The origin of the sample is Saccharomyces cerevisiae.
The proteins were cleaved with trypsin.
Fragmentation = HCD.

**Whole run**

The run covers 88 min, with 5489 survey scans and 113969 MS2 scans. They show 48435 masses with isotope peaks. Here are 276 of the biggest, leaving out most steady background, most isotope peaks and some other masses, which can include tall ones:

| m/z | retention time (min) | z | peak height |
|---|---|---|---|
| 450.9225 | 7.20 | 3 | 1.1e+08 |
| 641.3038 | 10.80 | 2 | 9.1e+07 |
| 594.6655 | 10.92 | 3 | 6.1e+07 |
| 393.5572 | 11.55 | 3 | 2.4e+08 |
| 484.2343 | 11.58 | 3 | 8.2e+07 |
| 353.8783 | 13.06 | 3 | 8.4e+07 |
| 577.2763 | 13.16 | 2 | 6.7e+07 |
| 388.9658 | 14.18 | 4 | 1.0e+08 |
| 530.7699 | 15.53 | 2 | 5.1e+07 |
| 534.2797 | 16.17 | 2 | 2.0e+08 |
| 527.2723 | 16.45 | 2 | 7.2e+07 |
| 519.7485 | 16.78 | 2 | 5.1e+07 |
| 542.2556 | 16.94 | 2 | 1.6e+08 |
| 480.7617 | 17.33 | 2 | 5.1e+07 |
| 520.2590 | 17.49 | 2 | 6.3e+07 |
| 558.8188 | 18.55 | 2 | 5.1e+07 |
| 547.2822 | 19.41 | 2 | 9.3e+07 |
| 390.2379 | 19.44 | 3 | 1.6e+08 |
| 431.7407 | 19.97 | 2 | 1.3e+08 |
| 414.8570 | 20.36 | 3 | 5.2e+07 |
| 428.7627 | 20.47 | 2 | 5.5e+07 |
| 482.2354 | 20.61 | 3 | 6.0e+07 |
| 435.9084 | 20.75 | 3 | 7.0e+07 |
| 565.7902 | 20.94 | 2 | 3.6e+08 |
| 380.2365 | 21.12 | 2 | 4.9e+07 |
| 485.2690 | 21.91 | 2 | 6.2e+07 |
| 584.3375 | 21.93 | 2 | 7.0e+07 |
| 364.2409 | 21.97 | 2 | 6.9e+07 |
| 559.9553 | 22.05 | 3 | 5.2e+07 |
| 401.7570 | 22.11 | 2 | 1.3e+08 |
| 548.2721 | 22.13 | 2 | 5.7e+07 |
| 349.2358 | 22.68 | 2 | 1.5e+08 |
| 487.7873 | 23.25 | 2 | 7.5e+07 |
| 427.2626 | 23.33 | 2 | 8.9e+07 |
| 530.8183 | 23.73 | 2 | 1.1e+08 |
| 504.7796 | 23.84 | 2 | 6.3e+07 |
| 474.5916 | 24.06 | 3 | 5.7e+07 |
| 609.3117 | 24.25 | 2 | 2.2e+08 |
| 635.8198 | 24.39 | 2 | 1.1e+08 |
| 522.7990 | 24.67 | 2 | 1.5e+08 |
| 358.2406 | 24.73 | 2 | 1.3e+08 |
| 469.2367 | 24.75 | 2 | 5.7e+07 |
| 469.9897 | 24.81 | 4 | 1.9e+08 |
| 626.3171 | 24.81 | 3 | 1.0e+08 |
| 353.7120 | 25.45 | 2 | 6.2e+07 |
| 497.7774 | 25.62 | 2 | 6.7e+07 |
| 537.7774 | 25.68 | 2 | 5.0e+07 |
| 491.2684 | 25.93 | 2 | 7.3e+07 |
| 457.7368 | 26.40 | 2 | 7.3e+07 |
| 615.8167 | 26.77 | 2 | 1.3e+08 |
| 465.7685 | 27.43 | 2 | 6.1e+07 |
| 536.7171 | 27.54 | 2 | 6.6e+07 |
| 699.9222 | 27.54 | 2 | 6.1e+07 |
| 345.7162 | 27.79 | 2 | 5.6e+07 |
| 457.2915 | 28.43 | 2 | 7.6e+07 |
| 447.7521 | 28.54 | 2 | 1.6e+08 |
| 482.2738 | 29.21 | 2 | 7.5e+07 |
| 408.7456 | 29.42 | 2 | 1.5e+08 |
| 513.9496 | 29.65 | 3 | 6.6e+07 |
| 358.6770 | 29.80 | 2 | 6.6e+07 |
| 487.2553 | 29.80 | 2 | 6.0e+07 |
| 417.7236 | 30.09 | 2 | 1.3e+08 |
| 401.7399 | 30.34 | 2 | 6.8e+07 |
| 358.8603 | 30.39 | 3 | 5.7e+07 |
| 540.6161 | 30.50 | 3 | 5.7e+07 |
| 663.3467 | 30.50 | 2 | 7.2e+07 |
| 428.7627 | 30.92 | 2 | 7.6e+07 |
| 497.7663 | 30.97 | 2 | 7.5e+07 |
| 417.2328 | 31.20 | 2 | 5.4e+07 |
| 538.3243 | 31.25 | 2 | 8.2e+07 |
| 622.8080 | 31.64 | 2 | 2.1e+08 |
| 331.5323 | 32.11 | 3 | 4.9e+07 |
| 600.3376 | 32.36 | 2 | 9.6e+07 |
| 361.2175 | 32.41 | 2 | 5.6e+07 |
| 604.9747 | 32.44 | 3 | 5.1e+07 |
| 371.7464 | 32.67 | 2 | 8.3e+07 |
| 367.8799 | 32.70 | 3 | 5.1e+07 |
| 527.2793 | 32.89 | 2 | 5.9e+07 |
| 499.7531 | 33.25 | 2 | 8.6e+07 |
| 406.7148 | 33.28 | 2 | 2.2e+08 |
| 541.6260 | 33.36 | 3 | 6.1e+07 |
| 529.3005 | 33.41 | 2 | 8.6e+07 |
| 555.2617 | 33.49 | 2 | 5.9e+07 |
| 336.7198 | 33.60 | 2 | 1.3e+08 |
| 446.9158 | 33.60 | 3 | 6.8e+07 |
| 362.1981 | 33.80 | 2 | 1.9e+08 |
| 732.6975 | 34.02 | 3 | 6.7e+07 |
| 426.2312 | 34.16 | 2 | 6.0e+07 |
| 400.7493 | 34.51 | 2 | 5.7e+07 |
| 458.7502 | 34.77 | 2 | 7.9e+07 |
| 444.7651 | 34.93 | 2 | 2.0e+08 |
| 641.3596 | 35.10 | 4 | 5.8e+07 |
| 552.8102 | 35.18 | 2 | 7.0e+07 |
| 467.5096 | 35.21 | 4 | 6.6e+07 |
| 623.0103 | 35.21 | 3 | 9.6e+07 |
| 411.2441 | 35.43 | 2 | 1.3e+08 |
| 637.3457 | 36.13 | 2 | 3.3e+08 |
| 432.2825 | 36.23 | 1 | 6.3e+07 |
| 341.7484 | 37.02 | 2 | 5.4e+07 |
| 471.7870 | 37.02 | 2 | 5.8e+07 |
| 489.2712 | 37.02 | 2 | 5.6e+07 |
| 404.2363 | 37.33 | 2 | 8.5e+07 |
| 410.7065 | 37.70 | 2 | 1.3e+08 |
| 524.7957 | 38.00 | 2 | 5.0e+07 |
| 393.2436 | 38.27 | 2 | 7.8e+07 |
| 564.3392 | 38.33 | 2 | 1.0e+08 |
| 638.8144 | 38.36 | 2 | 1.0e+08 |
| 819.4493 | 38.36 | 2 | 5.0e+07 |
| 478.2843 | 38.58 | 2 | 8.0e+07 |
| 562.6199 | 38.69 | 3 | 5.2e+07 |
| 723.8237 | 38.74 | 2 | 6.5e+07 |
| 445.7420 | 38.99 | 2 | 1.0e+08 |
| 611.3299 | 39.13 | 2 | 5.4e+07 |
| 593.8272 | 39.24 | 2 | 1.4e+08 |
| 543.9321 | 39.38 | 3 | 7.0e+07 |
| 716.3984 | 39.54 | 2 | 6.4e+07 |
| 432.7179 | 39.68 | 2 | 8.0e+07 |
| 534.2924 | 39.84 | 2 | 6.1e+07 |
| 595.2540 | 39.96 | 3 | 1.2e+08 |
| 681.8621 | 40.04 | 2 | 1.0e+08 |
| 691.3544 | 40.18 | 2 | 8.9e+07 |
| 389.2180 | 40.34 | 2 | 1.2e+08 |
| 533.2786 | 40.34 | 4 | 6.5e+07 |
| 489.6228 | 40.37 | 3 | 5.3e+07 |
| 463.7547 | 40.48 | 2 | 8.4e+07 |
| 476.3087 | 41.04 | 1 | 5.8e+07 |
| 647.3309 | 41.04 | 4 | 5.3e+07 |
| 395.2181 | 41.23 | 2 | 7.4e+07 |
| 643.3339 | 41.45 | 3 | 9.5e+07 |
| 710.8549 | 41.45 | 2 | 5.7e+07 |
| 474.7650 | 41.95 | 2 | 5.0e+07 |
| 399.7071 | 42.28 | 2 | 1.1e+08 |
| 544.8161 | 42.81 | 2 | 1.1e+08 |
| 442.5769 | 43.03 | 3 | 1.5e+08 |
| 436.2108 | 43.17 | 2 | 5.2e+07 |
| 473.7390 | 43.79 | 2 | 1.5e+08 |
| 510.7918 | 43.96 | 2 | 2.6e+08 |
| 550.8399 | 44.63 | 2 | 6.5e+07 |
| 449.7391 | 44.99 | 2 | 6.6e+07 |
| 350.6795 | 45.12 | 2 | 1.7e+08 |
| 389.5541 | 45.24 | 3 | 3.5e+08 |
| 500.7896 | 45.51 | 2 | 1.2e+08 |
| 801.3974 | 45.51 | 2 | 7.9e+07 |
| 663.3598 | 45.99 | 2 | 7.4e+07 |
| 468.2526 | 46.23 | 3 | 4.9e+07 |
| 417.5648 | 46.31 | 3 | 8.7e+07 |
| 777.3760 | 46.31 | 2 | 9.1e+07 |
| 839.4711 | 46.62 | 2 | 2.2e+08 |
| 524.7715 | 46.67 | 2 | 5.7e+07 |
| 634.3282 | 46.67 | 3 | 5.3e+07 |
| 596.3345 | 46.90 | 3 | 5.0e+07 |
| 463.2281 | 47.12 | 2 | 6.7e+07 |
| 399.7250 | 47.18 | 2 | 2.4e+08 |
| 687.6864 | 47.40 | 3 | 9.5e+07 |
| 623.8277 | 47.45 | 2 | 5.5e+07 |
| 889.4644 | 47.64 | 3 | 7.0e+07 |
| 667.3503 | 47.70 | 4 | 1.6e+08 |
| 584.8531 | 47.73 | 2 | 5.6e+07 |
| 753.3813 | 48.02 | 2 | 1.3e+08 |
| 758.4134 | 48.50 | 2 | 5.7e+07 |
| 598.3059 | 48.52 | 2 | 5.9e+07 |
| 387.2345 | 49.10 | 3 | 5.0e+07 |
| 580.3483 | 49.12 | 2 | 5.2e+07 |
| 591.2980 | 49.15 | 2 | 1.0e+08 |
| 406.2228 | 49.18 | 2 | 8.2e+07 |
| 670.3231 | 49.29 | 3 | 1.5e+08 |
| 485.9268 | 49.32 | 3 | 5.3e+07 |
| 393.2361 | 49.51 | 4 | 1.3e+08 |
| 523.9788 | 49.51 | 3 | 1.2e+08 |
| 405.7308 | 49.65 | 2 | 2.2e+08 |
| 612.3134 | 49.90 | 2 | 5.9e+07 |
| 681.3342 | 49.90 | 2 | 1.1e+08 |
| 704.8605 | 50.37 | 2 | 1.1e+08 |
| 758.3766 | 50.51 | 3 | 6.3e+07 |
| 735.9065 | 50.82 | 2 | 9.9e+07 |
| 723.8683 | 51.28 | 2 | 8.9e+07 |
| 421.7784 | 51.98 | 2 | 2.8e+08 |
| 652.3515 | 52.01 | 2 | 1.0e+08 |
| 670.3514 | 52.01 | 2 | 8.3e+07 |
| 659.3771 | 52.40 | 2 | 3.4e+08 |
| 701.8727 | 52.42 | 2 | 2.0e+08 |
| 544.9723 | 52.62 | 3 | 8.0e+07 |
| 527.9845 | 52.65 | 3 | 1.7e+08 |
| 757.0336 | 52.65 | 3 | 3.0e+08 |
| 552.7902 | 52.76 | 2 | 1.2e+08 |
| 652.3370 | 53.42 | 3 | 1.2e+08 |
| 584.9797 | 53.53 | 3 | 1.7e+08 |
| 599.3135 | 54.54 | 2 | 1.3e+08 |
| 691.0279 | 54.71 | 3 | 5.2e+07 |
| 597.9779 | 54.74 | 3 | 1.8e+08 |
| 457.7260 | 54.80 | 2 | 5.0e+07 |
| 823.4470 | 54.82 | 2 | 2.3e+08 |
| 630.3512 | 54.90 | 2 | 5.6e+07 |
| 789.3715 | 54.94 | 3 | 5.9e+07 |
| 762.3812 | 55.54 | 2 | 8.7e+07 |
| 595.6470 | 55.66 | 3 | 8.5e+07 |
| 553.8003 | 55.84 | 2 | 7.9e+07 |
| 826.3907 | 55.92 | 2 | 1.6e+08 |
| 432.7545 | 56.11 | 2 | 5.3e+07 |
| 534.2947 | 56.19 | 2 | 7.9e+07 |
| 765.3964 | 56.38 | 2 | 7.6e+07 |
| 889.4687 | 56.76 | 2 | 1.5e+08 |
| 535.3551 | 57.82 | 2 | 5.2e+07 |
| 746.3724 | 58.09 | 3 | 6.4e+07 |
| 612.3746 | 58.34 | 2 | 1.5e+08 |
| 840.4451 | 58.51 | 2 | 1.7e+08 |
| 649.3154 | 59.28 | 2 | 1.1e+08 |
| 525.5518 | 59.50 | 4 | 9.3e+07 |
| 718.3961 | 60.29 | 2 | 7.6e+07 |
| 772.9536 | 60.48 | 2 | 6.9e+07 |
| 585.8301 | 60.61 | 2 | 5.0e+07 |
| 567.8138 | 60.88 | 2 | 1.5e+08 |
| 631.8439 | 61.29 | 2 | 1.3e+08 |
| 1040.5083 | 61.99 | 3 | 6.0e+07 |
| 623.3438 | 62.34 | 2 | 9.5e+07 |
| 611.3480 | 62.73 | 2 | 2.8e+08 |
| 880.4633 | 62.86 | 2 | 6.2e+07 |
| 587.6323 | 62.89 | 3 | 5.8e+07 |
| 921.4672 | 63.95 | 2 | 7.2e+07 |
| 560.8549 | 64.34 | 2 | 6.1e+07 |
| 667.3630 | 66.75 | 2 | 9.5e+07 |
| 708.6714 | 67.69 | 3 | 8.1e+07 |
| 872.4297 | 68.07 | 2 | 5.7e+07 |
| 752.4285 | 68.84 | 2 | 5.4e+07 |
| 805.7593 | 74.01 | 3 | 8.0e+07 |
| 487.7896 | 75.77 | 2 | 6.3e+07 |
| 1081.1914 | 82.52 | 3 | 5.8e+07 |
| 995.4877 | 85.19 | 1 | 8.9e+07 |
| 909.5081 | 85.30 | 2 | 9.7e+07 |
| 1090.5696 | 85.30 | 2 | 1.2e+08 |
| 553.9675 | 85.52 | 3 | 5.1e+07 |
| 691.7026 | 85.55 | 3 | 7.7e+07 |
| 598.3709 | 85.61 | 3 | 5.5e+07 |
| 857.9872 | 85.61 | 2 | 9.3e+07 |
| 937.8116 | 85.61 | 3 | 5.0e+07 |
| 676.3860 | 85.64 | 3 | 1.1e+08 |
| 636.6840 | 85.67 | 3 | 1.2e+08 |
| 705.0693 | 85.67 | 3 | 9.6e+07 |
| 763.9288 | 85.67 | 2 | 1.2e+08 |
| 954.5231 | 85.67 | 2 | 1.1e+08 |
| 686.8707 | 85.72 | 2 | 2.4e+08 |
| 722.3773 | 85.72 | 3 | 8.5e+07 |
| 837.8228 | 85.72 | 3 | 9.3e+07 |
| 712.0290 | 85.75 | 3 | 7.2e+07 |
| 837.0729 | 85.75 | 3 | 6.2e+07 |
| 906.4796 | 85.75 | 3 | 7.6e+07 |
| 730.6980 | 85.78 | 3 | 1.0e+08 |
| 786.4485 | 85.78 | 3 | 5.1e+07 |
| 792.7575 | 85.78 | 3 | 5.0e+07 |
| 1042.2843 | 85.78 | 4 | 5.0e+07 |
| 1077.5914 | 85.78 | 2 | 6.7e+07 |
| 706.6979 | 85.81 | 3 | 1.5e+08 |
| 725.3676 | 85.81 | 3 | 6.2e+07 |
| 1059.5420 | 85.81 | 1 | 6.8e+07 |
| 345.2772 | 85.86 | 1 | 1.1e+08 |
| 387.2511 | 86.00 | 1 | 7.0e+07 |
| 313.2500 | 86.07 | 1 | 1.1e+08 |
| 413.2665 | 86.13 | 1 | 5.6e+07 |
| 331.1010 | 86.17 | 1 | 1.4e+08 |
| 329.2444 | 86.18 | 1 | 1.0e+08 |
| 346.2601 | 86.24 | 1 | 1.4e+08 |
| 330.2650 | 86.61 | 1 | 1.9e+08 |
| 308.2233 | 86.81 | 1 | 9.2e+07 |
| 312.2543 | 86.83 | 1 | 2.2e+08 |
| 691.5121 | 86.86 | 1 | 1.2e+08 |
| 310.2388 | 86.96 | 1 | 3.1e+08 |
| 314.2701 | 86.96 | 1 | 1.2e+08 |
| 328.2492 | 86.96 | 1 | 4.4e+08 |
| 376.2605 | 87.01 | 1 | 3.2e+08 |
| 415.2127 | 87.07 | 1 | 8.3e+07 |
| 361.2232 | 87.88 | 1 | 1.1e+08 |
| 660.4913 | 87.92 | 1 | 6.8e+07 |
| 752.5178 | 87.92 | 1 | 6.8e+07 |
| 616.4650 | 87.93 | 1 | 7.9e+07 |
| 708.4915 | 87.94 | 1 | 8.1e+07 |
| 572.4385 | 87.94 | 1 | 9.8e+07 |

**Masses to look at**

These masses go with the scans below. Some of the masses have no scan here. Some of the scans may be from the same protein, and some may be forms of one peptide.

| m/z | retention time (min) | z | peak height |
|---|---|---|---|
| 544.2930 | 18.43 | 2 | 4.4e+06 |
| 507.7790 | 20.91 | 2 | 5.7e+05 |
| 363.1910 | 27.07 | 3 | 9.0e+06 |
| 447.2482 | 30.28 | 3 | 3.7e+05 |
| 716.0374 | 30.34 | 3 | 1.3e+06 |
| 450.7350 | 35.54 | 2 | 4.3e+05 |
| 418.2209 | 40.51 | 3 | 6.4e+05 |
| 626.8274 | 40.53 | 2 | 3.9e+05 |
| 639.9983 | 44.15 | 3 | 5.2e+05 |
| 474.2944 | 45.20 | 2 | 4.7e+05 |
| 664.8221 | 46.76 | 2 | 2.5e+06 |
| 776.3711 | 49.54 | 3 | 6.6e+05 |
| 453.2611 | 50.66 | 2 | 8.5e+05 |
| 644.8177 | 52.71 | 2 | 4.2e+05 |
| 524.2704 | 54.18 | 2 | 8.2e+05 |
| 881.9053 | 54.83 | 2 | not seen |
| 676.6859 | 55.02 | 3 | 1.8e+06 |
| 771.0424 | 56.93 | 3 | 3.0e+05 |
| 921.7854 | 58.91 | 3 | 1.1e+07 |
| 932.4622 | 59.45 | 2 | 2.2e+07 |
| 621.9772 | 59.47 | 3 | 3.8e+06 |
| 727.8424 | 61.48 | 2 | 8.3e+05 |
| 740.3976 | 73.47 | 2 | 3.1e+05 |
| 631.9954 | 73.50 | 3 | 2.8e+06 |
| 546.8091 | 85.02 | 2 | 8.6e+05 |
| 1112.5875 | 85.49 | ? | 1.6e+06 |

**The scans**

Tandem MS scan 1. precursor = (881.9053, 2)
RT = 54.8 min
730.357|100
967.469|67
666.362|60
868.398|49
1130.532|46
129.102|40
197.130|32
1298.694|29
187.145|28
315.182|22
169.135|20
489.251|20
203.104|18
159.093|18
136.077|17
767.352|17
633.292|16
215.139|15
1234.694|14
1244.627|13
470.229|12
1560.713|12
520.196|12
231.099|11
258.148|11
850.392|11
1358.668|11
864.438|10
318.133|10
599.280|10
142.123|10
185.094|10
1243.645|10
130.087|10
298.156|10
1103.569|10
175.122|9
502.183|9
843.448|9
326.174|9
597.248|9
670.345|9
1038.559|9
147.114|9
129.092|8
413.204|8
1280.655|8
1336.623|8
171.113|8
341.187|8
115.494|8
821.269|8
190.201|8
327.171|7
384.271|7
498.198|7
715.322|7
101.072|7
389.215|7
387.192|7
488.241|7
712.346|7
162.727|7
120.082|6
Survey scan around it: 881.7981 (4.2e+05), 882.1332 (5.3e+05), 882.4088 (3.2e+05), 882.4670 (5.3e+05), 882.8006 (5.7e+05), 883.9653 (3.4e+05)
Candidates:
  TTDSDLYVTYDQWR [secure]
Protein: Truncated non-functional calcium-binding mitochondrial carrier SAL1-1 (SAL1, D6W196)
Ion assignments: 101.072 -> imm. Q, 136.077 -> imm. Y, 159.093 -> imm. W, 175.122 -> y1, 185.094 -> b2-18, 203.104 -> b2, 318.133 -> b3, 489.251 -> y3, 502.183 -> b5-18, 520.196 -> b5, 767.352 -> y5, 850.392 -> y6-18, 868.398 -> y6, 967.469 -> y7, 1130.532 -> y8, 1358.668 -> y10, 1560.713 -> y12
Likely also present: LTESGLSITEWKPVTGTLPPM(ox)NQK/3 at m/z 881.80, with 147.114 -> y1, 215.139 -> b2, 389.215 -> y3, 488.241 -> b5, 730.357 -> y6, 843.448 -> y7, 1298.694 -> y12

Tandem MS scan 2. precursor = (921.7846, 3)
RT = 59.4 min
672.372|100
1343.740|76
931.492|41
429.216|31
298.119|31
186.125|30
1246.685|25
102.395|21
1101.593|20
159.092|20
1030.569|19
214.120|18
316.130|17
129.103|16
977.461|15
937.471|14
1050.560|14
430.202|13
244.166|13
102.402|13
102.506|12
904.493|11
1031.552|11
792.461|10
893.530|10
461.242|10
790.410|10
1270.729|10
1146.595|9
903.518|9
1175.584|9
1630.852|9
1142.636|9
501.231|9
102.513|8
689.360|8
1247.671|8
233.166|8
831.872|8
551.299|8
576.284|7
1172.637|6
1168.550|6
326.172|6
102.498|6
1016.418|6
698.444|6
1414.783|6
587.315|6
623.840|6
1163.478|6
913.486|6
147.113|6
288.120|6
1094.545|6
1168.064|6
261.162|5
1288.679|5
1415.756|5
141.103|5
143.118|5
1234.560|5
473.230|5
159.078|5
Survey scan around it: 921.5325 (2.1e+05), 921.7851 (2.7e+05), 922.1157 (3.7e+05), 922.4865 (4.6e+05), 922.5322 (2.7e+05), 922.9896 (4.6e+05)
Candidates:
  (carb)-SWLFGDKTPTDDANAAVGGQDTTKPK [outside chance]
Protein: Mitochondrial import inner membrane translocase subunit TIM23 (TIM23, P32897), if the peptide is right
Ion assignments: 129.103 -> y1-18, 147.113 -> y1, 159.092 -> imm. W, 214.120 -> int. VGG, 244.166 -> y2, 429.216 -> y8-17^2+, 430.202 -> b3, 551.299 -> y11^2+, 831.872 -> b15^2+, 913.486 -> y9-18, 931.492 -> y9, 1030.569 -> y10, 1101.593 -> y11, 1172.637 -> y12

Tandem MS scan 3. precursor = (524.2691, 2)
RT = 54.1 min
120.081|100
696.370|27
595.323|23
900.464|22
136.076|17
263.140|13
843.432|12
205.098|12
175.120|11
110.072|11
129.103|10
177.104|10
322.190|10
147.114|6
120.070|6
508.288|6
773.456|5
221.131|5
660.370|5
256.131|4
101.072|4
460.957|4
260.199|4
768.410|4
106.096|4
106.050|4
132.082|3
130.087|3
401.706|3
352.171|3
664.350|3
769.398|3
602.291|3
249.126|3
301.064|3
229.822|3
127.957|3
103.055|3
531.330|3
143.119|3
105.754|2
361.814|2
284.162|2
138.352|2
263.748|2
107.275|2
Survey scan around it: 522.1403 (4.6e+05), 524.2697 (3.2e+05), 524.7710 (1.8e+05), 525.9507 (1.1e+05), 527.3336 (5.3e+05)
Candidates:
  FGFTSSFVR [secure]
Protein: Mitochondrial import receptor subunit TOM22 (TOM22, P49334)
Ion assignments: 120.081 -> imm. F, 175.120 -> y1, 177.104 -> a2, 205.098 -> b2, 221.131 -> int. FT-28, 249.126 -> int. FT, 352.171 -> b3, 508.288 -> y4, 595.323 -> y5, 696.370 -> y6, 843.432 -> y7, 900.464 -> y8

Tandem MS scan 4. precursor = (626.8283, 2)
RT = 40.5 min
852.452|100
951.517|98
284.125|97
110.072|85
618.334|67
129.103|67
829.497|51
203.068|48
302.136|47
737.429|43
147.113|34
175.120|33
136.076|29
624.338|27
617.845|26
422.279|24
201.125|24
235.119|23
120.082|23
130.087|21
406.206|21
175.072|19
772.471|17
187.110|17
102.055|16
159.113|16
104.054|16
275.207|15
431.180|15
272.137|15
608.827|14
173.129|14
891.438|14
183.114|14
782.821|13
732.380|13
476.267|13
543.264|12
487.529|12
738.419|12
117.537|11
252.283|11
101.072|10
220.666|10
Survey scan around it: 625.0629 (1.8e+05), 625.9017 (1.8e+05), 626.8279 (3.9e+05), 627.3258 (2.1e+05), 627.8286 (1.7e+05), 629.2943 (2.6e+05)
Candidates:
  DSVVDLSDFKK [secure]
Protein: Truncated non-functional calcium-binding mitochondrial carrier SAL1-1 (SAL1, D6W196)
Ion assignments: 120.082 -> imm. F, 129.103 -> y1-18, 130.087 -> y1-17, 147.113 -> y1, 159.113 -> int. SV-28, 173.129 -> int. LS-28, 175.072 -> a2, 183.114 -> int. LS-18, 187.110 -> int. SV, 201.125 -> int. LS, 203.068 -> b2, 275.207 -> y2, 284.125 -> b3-18, 302.136 -> b3, 422.279 -> y3, 431.180 -> int. DLSD, 476.267 -> y8^2+, 624.338 -> y5, 737.429 -> y6, 852.452 -> y7, 951.517 -> y8

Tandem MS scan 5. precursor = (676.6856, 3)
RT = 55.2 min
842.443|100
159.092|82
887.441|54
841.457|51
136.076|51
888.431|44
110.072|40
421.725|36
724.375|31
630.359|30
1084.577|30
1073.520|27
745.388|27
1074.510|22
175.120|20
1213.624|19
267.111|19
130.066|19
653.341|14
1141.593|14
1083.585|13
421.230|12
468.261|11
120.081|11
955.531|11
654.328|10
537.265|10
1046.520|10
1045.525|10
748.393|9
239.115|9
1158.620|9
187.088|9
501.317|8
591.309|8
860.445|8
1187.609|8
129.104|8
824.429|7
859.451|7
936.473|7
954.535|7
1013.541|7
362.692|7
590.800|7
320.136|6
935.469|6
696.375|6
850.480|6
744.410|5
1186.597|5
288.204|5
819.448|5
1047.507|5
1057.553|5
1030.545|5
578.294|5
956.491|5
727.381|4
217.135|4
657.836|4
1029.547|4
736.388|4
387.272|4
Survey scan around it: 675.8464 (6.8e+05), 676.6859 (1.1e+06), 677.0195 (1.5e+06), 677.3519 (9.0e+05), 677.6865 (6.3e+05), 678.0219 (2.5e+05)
Candidates:
  LDSGISSNLGEEEVVNPLR [favoured]
Protein: Peroxisomal membrane protein PEX29 (PEX29, Q03370), if the peptide is right
Ion assignments: 175.120 -> y1, 288.204 -> y2, 819.448 -> y15-18^2+, 887.441 -> b9, 955.531 -> y8, 1045.525 -> a11, 1046.520 -> a11 13C, 1073.520 -> b11, 1084.577 -> y9, 1141.593 -> y10

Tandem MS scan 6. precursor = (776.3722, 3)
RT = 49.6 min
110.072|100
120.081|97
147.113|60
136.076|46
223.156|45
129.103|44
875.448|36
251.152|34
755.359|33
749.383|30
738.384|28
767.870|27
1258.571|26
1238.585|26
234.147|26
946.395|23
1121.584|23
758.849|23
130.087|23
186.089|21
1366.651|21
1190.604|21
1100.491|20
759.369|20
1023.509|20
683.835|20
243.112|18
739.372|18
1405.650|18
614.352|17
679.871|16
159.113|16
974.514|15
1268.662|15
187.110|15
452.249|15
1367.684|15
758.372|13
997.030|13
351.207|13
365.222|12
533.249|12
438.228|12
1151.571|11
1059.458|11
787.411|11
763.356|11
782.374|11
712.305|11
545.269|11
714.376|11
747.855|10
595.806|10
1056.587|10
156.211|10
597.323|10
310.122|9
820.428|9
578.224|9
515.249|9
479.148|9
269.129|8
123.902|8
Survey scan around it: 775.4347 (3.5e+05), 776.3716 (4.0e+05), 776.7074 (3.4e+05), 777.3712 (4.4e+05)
Candidates:
  HLMENSSM(ox)IFFVHYNNLSK [favoured]
  HLM(ox)ENSSMIFFVHYNNLSK [outside chance]
Protein: Large ribosomal subunit protein uL10m (MRPL11, P36521)
Ion assignments under the best match: 110.072 -> imm. H, 120.081 -> imm. F, 129.103 -> y1-18, 130.087 -> y1-17, 136.076 -> imm. Y, 147.113 -> y1, 223.156 -> a2, 234.147 -> y2, 251.152 -> b2, 438.228 -> y7^2+, 712.305 -> b6, 738.384 -> y6, 875.448 -> y7, 946.395 -> b8, 974.514 -> y8, 1059.458 -> b9, 1121.584 -> y9, 1268.662 -> y10

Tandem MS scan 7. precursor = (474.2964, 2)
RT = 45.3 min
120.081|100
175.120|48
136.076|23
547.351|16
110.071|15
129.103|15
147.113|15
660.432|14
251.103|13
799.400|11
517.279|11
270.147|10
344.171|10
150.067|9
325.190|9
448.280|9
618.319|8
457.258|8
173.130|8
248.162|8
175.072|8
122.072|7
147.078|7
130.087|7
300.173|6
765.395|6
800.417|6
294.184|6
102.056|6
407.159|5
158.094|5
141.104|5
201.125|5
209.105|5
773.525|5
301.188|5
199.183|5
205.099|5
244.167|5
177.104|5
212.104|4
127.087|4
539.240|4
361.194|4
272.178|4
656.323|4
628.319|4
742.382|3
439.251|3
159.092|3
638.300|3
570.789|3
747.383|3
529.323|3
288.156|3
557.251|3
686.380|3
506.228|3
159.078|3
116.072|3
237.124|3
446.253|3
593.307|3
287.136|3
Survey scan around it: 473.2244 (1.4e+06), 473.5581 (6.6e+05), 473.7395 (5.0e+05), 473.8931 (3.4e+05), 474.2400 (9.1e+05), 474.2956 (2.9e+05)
Candidates:
  SSLIVSLTK [secure]
Protein: Mitochondrial Rho GTPase 1 (GEM1, P39722)
Ion assignments: 129.103 -> y1-18, 130.087 -> y1-17, 147.078 -> a2, 147.113 -> y1, 175.072 -> b2, 248.162 -> y2, 270.147 -> b3-18, 288.156 -> b3, 448.280 -> y4, 547.351 -> y5, 660.432 -> y6, 773.525 -> y7

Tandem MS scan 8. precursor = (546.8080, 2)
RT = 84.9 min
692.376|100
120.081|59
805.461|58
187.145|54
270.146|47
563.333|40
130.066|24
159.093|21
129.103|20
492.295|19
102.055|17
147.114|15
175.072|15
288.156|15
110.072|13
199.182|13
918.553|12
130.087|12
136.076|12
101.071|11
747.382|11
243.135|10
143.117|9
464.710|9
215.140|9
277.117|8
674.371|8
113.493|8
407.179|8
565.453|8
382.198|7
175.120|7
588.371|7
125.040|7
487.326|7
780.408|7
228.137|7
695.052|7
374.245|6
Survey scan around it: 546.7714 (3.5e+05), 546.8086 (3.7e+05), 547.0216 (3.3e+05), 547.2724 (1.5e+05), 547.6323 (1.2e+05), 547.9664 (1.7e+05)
Candidates:
  SSLLEAFLGR [secure]
Protein: Mitochondrial Rho GTPase 1 (GEM1, P39722)
Ion assignments: 102.055 -> imm. E, 120.081 -> imm. F, 175.072 -> b2, 175.120 -> y1, 215.140 -> int. LE-28, 243.135 -> int. LE, 270.146 -> b3-18, 288.156 -> b3, 492.295 -> y4, 563.333 -> y5, 674.371 -> y6-18, 692.376 -> y6, 805.461 -> y7, 918.553 -> y8

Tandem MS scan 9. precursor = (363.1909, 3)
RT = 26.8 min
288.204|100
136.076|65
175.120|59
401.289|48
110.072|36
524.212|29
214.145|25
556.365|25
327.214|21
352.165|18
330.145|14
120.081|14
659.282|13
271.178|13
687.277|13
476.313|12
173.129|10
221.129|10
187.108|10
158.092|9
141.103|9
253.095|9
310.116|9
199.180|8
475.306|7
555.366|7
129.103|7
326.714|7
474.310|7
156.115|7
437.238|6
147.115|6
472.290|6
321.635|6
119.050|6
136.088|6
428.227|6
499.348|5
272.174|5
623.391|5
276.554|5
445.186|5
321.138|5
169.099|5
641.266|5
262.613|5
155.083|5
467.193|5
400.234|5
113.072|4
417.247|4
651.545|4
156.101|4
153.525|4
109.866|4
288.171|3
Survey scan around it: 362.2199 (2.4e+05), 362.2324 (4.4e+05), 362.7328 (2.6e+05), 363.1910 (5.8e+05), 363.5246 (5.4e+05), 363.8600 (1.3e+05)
Candidates:
  DVHN(deam)GYILR [secure]
Protein: Intron-encoded RNA maturase bI4 (BI4, P03879) (or a close relative)
Ion assignments: 110.072 -> imm. H, 136.076 -> imm. Y, 158.092 -> y1-17, 175.120 -> y1, 187.108 -> a2, 253.095 -> int. HN(deam), 262.613 -> b5^2+, 271.178 -> y2-17, 288.204 -> y2, 310.116 -> int. HN(deam)G, 352.165 -> b3, 401.289 -> y3, 437.238 -> y7^2+, 467.193 -> b4, 524.212 -> b5, 659.282 -> a6, 687.277 -> b6

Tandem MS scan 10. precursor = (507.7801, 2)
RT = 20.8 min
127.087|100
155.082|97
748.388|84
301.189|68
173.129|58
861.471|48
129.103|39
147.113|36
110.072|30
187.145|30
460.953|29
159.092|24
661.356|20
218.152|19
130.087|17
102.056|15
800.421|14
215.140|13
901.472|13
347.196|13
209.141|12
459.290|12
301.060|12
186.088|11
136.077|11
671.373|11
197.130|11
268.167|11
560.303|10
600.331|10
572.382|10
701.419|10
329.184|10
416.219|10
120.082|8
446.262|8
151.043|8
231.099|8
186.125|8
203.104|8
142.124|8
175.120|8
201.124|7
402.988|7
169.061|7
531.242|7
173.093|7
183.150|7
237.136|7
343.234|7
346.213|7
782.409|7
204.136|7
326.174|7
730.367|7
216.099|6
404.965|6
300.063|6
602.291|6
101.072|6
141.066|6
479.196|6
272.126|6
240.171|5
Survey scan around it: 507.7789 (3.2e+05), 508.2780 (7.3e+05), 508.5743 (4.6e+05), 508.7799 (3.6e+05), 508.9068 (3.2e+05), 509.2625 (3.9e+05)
Candidates:
  ITEAALDPGK [secure]
Protein: Mitochondrial Rho GTPase 1 (GEM1, P39722)
Ion assignments: 102.056 -> imm. E, 129.103 -> y1-18, 130.087 -> y1-17, 147.113 -> y1, 186.125 -> y2-18, 187.145 -> a2, 197.130 -> b2-18, 204.136 -> y2, 215.140 -> b2, 272.126 -> int. EAA, 301.189 -> y3, 326.174 -> b3-18, 416.219 -> y4, 600.331 -> y6, 671.373 -> y7, 782.409 -> y8-18, 800.421 -> y8, 901.472 -> y9

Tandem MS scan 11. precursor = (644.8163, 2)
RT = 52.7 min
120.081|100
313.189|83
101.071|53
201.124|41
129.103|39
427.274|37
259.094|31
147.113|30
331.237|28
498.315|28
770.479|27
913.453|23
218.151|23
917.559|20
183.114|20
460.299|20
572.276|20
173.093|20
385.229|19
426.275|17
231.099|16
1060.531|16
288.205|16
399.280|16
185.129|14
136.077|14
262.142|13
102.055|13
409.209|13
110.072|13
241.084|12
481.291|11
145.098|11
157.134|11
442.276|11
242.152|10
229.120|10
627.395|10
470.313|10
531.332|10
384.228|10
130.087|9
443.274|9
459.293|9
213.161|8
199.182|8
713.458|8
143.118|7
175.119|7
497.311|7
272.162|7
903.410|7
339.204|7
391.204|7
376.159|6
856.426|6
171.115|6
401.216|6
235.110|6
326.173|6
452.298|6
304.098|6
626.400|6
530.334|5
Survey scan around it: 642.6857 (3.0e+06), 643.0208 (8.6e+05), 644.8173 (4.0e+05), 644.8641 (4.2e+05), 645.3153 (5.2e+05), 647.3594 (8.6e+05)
Candidates:
  EVFGGNIYFDK [secure]
Protein: Intron-encoded RNA maturase bI4 (BI4, P03879)
Ion assignments: 102.055 -> a1, 120.081 -> imm. F, 129.103 -> y1-18, 130.087 -> y1-17, 136.077 -> imm. Y, 147.113 -> y1, 201.124 -> a2, 229.120 -> b2, 262.142 -> y2, 391.204 -> y3-18, 409.209 -> y3, 572.276 -> y4, 856.426 -> y7, 913.453 -> y8, 1060.531 -> y9

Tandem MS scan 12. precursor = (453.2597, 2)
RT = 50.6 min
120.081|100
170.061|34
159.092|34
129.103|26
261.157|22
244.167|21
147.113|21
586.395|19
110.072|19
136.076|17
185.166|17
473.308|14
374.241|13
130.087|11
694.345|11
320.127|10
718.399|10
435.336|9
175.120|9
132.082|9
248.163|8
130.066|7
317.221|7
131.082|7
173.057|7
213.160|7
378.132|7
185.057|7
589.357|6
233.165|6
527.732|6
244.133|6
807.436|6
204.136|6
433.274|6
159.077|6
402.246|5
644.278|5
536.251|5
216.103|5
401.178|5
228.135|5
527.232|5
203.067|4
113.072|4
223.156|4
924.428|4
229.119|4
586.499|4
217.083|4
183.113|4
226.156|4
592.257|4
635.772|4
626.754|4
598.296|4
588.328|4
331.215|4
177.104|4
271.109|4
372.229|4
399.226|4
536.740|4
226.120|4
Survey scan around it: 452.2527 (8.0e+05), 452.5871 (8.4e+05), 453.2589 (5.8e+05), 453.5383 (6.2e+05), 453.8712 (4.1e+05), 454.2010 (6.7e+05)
Candidates:
  DGFLVLNK [secure]
Protein: Mitochondrial Rho GTPase 1 (GEM1, P39722)
Ion assignments: 120.081 -> imm. F, 129.103 -> y1-18, 130.087 -> y1-17, 147.113 -> y1, 173.057 -> b2, 244.133 -> y2-17, 261.157 -> y2, 320.127 -> b3, 374.241 -> y3, 473.308 -> y4, 586.395 -> y5

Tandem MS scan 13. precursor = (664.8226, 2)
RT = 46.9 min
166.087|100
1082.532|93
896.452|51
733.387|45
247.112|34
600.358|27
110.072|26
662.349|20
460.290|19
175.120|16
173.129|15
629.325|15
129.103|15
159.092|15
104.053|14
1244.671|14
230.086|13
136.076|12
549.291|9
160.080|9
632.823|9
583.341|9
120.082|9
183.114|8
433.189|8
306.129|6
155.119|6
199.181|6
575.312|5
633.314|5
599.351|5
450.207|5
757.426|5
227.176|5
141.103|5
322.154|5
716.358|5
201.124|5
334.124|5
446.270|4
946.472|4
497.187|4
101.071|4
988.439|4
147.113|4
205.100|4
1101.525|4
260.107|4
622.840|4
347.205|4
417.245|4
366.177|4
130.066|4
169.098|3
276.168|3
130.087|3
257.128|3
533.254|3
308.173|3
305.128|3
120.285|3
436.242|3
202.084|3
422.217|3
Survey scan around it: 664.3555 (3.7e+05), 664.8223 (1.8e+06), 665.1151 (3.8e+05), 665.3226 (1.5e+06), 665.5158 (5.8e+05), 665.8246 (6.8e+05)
Candidates:
  VM(ox)WYASDLATR [secure]
Protein: Glutathione reductase (GLR1, P41921)
Ion assignments: 104.053 -> imm. M, 136.076 -> imm. Y, 159.092 -> imm. W, 175.120 -> y1, 183.114 -> b2-64, 247.112 -> b2, 276.168 -> y2, 306.129 -> int. M(ox)W-28, 334.124 -> int. M(ox)W, 347.205 -> y3, 433.189 -> b3, 460.290 -> y4, 497.187 -> int. M(ox)WY, 533.254 -> y9-17^2+, 575.312 -> y5, 632.823 -> parent-64^2+, 662.349 -> y6, 716.358 -> y7-17, 733.387 -> y7, 896.452 -> y8, 1082.532 -> y9

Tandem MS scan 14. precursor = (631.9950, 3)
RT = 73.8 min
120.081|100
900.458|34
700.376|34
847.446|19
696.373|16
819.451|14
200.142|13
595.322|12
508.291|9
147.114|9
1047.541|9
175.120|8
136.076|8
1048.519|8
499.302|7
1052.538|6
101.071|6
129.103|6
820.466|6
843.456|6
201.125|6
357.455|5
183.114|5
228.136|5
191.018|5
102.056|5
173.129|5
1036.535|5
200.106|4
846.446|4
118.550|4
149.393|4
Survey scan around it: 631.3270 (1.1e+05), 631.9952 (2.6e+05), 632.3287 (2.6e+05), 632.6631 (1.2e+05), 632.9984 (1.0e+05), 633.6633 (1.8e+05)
Relative to scan 3, the neutral mass is about 846.44 Da heavier. Shared peaks include that scan's y1, y4, y5, y6 and y8.
Candidates:
  RQTISNFFGFTSSFVR [secure]
Protein: Mitochondrial import receptor subunit TOM22 (TOM22, P49334)
Ion assignments: 101.071 -> imm. Q, 120.081 -> imm. F, 173.129 -> int. IS-28, 175.120 -> y1, 183.114 -> int. IS-18, 201.125 -> int. IS, 499.302 -> b4, 508.291 -> y4, 595.322 -> y5, 696.373 -> y6, 700.376 -> b6, 819.451 -> a7, 847.446 -> b7, 900.458 -> y8, 1047.541 -> y9

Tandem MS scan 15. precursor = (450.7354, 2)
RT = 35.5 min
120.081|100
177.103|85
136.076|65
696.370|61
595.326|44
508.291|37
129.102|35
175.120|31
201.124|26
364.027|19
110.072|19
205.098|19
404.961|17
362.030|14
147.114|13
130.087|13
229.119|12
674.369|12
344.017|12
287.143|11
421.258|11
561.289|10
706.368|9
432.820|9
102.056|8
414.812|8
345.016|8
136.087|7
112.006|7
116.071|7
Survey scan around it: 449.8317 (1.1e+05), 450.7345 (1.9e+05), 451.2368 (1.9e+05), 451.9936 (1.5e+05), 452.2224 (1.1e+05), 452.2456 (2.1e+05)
Against scan 3, the neutral mass is about 147.07 Da lighter. Recurring here: scan 3's y1, y4, y5 and y6. Shifted by that mass: scan 3's b3 to 205.098 (b2 here).
Candidates:
  GFTSSFVR [secure]
Protein: Mitochondrial import receptor subunit TOM22 (TOM22, P49334)
Ion assignments: 120.081 -> imm. F, 175.120 -> y1, 177.103 -> a2, 205.098 -> b2, 421.258 -> y3, 508.291 -> y4, 595.326 -> y5, 696.370 -> y6

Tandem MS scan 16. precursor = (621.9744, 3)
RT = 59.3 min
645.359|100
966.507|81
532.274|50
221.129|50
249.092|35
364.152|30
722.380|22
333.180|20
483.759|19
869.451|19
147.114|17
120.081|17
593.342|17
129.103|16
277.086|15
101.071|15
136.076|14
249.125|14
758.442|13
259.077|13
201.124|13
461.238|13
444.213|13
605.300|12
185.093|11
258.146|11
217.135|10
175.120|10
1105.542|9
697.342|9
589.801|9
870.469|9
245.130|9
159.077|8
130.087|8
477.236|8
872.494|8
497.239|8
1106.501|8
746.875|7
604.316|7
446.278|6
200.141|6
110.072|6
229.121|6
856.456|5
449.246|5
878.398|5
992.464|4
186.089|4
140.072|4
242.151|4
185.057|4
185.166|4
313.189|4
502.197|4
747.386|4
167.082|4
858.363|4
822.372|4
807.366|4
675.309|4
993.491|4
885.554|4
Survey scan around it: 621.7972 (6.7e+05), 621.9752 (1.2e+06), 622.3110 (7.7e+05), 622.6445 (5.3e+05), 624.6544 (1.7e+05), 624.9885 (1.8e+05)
Candidates:
  TFDLQSDANNILAQGEK [secure]
Protein: Mitochondrial import receptor subunit TOM22 (TOM22, P49334)
Ion assignments: 101.071 -> imm. Q, 120.081 -> imm. F, 129.103 -> y1-18, 130.087 -> y1-17, 147.114 -> y1, 186.089 -> int. AN, 201.124 -> int. DL-28, 221.129 -> a2, 229.121 -> int. DL, 242.151 -> int. LQ, 249.125 -> b2, 258.146 -> y2-18, 313.189 -> int. LAQ, 333.180 -> y3, 364.152 -> b3, 444.213 -> y4-17, 449.246 -> a4, 461.238 -> y4, 477.236 -> b4, 532.274 -> y5, 605.300 -> b5, 645.359 -> y6, 675.309 -> b6-17, 758.442 -> y7, 807.366 -> b7, 872.494 -> y8, 878.398 -> b8, 1106.501 -> b10
Likely also present: M(ox)EPFEFTLGR/2 at m/z 621.80, with 175.120 -> y1, 277.086 -> b2, 446.278 -> y4, 593.342 -> y5, 869.451 -> y7, 966.507 -> y8

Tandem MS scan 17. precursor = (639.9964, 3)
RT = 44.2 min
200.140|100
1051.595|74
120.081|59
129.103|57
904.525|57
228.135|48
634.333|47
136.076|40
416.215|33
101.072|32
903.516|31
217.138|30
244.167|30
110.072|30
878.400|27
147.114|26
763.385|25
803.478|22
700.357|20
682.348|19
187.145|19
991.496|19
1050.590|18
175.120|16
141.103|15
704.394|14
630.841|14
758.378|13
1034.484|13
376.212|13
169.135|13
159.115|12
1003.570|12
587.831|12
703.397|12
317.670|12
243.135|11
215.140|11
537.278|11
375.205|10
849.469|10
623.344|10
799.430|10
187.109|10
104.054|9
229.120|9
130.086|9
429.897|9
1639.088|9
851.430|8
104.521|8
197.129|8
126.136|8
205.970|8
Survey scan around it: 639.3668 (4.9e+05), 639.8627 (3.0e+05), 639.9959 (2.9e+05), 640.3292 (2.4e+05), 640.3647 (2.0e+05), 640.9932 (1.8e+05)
Candidates:
  EIKDDVVQLDEPQFSR [secure]
Protein: Mitochondrial import receptor subunit TOM22 (TOM22, P49334)
Ion assignments: 101.072 -> imm. Q, 120.081 -> imm. F, 175.120 -> y1, 215.140 -> a2, 243.135 -> b2, 317.670 -> y5^2+, 537.278 -> y4, 634.333 -> y5, 682.348 -> b6-18, 700.357 -> b6, 763.385 -> y6, 799.430 -> b7, 878.400 -> y7, 991.496 -> y8

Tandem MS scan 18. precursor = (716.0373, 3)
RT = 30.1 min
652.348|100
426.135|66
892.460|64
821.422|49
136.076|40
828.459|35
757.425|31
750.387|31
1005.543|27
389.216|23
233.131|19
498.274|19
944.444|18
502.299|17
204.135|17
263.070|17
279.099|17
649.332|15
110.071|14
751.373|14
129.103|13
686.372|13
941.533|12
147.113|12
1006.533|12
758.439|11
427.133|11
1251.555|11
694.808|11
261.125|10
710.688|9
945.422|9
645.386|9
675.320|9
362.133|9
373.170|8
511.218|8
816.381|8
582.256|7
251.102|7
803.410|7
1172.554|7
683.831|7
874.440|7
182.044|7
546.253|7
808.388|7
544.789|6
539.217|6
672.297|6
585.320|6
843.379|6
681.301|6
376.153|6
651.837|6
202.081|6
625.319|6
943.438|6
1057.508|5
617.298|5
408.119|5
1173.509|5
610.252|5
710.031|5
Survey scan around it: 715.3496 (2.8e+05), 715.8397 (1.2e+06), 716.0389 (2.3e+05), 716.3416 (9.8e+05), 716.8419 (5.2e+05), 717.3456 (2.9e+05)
Candidates:
  RDNTTEVYSANHILVATGGK [probable]
Protein: Glutathione reductase (GLR1, P41921)
Ion assignments: 110.071 -> imm. H, 129.103 -> y1-18, 136.076 -> imm. Y, 147.113 -> y1, 204.135 -> y2, 645.386 -> y7, 694.808 -> b12^2+, 710.031 -> parent-18^3+, 816.381 -> b7, 821.422 -> y16-18^2+, 1251.555 -> b11
Likely also present: YDM(ox)LAATM(ox)LGQGK/2 at m/z 715.84, with 502.299 -> y5, 539.217 -> b4, 610.252 -> b5, 649.332 -> y6

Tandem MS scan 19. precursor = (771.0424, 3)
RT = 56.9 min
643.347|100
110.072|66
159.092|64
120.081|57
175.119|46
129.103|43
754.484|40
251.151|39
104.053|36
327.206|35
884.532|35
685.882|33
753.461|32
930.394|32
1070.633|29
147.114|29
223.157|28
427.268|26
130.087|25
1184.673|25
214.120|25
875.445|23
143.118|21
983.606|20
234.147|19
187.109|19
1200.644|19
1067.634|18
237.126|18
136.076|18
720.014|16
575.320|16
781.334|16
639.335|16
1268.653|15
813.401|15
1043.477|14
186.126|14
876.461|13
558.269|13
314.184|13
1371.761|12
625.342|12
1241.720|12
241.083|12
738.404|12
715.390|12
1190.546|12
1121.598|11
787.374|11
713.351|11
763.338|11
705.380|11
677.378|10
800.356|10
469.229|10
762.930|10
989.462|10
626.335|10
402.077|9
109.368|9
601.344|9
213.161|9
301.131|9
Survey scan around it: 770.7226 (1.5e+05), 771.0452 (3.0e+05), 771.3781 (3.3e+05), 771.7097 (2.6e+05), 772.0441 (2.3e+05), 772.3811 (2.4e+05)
Candidates:
  HLMENSSMIFFVHYNNLSK [secure]
Protein: Large ribosomal subunit protein uL10m (MRPL11, P36521)
Ion assignments: 104.053 -> imm. M, 110.072 -> imm. H, 120.081 -> imm. F, 129.103 -> y1-18, 130.087 -> y1-17, 136.076 -> imm. Y, 147.114 -> y1, 223.157 -> a2, 234.147 -> y2, 251.151 -> b2, 575.320 -> y5, 781.334 -> b7-18, 787.374 -> b13^2+, 875.445 -> y7, 930.394 -> b8, 1043.477 -> b9, 1121.598 -> y9, 1190.546 -> b10, 1268.653 -> y10

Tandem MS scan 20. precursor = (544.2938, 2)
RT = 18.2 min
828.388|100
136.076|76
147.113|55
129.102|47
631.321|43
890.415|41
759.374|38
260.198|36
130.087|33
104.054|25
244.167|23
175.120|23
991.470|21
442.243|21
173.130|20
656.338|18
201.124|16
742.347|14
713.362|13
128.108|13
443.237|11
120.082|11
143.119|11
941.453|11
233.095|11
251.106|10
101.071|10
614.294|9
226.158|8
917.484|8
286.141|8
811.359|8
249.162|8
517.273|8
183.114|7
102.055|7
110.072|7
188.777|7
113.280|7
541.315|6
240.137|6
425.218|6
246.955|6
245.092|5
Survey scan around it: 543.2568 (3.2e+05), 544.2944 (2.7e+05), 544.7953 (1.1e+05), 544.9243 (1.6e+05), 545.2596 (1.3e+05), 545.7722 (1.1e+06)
Candidates: unknown

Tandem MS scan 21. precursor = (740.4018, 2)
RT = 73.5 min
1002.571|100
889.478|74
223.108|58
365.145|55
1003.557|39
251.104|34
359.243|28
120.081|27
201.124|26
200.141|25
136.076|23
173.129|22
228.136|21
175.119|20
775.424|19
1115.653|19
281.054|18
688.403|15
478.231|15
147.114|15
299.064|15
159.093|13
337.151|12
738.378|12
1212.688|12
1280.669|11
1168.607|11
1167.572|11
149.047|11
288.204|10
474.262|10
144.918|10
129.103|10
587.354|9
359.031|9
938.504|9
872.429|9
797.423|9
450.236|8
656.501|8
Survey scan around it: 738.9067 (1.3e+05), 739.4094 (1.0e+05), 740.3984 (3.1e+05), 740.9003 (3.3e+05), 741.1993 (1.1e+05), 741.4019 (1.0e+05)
Candidates:
  SYNIINSTIDALR [probable]
Protein: Mitochondrial import inner membrane translocase subunit TIM23 (TIM23, P32897)
Ion assignments: 136.076 -> imm. Y, 175.119 -> y1, 200.141 -> int. NI-28, 223.108 -> a2, 228.136 -> int. NI, 251.104 -> b2, 288.204 -> y2, 337.151 -> a3, 359.243 -> y3, 365.145 -> b3, 450.236 -> a4, 474.262 -> y4, 478.231 -> b4, 587.354 -> y5, 688.403 -> y6, 775.424 -> y7, 889.478 -> y8, 1002.571 -> y9, 1115.653 -> y10

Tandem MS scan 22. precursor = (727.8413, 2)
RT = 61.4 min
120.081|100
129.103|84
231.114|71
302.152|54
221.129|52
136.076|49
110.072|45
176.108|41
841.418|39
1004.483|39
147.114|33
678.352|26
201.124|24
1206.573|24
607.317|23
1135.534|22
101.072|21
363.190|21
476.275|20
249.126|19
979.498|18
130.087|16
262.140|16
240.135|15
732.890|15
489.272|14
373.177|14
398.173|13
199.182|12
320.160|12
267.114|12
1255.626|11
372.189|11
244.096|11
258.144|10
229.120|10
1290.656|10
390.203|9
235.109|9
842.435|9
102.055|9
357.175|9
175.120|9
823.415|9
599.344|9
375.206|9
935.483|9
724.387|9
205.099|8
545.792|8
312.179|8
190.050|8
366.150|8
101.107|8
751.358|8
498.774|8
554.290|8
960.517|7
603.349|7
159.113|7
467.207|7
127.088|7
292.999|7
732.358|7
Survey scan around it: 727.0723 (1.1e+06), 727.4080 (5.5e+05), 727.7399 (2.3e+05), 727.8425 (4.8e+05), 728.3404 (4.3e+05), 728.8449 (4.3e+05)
Candidates:
  FTAMYYAMLSEK [secure]
Protein: Glutathione reductase (GLR1, P41921)
Ion assignments: 101.107 -> imm. K, 102.055 -> imm. E, 120.081 -> imm. F, 129.103 -> y1-18, 130.087 -> y1-17, 136.076 -> imm. Y, 147.114 -> y1, 201.124 -> int. LS, 221.129 -> a2, 231.114 -> b2-18, 235.109 -> int. YA, 249.126 -> b2, 258.144 -> y2-18, 302.152 -> b3-18, 320.160 -> b3, 363.190 -> y3, 366.150 -> int. AMY, 398.173 -> int. YYA, 476.275 -> y4, 607.317 -> y5, 678.352 -> y6, 823.415 -> y7-18, 841.418 -> y7, 1004.483 -> y8, 1135.534 -> y9, 1206.573 -> y10

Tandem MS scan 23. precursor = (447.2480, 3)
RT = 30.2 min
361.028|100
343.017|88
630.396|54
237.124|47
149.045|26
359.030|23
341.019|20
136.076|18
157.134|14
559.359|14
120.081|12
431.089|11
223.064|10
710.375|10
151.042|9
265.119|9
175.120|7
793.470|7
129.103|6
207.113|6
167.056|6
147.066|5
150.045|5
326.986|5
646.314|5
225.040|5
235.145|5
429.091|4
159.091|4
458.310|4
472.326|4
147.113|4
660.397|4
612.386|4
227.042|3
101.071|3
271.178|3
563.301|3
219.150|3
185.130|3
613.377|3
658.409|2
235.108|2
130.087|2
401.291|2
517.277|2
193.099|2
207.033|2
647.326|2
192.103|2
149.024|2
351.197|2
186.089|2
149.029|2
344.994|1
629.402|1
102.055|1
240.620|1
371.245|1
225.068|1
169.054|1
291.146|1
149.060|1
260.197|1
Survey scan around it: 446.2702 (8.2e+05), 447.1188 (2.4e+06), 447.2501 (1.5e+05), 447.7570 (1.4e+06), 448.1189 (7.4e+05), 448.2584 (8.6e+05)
Candidates:
  GRHETTWAILR [probable]
Protein: Mitochondrial Rho GTPase 1 (GEM1, P39722)
Ion assignments: 102.055 -> imm. E, 159.091 -> imm. W, 175.120 -> y1, 240.620 -> b4^2+, 271.178 -> y2-17, 291.146 -> b5^2+, 401.291 -> y3, 472.326 -> y4, 658.409 -> y5

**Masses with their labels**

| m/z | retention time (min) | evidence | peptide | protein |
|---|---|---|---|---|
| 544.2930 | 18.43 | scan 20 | no label | - |
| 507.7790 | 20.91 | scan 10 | ITEAALDPGK | GEM1 |
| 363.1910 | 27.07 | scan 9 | DVHN(deam)GYILR | BI4 (or a close relative) |
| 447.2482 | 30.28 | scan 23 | GRHETTWAILR | GEM1 |
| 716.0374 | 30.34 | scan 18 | RDNTTEVYSANHILVATGGK | GLR1 |
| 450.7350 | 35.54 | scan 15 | GFTSSFVR | TOM22 |
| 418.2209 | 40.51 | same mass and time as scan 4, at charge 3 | DSVVDLSDFKK | SAL1 |
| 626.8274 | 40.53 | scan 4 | DSVVDLSDFKK | SAL1 |
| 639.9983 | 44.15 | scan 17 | EIKDDVVQLDEPQFSR | TOM22 |
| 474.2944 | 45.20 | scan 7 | SSLIVSLTK | GEM1 |
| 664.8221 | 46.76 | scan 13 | VM(ox)WYASDLATR | GLR1 |
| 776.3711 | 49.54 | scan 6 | HLMENSSM(ox)IFFVHYNNLSK (site uncertain) | MRPL11 |
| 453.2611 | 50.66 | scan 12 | DGFLVLNK | GEM1 |
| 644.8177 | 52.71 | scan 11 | EVFGGNIYFDK | BI4 |
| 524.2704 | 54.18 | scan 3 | FGFTSSFVR | TOM22 |
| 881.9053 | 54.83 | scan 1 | TTDSDLYVTYDQWR | SAL1 |
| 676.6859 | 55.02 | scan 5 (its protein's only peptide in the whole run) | LDSGISSNLGEEEVVNPLR (uncertain) | PEX29, if the peptide is right (rests on one peptide) |
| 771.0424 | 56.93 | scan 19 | HLMENSSMIFFVHYNNLSK | MRPL11 |
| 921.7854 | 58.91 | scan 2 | (carb)-SWLFGDKTPTDDANAAVGGQDTTKPK (only a guess) | TIM23, if the peptide is right |
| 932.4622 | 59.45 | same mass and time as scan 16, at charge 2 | TFDLQSDANNILAQGEK | TOM22 |
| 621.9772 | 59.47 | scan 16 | TFDLQSDANNILAQGEK | TOM22 |
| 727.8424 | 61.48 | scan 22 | FTAMYYAMLSEK | GLR1 |
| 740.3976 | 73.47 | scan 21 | SYNIINSTIDALR | TIM23 |
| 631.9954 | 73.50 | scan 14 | RQTISNFFGFTSSFVR | TOM22 |
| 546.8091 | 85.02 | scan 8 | SSLLEAFLGR | GEM1 |
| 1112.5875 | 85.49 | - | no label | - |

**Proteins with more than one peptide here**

- Scans 1 and 4: 2 peptides of Truncated non-functional calcium-binding mitochondrial carrier SAL1-1 (SAL1, D6W196). These scans cover residues 66-76 and 169-182 of its 494 residues.
- Scans 3, 14, 15, 16 and 17: 5 peptides of Mitochondrial import receptor subunit TOM22 (TOM22, P49334). These scans cover residues 6-21, 74-89 and 129-145 of its 152 residues.
- Scans 7, 8, 10, 12 and 23: 5 peptides of Mitochondrial Rho GTPase 1 (GEM1, P39722). These scans cover residues 19-27, 275-282, 288-298, 462-471 and 605-614 of its 662 residues.
- Scans 9 and 11: 2 peptides of Intron-encoded RNA maturase bI4 (BI4, P03879). These scans cover residues 71-79 and 555-565 of its 638 residues. 1 of the peptides could also come from a close relative.
- Scans 13, 18 and 22: 3 peptides of Glutathione reductase (GLR1, P41921). These scans cover residues 71-81, 152-171 and 408-419 of its 483 residues.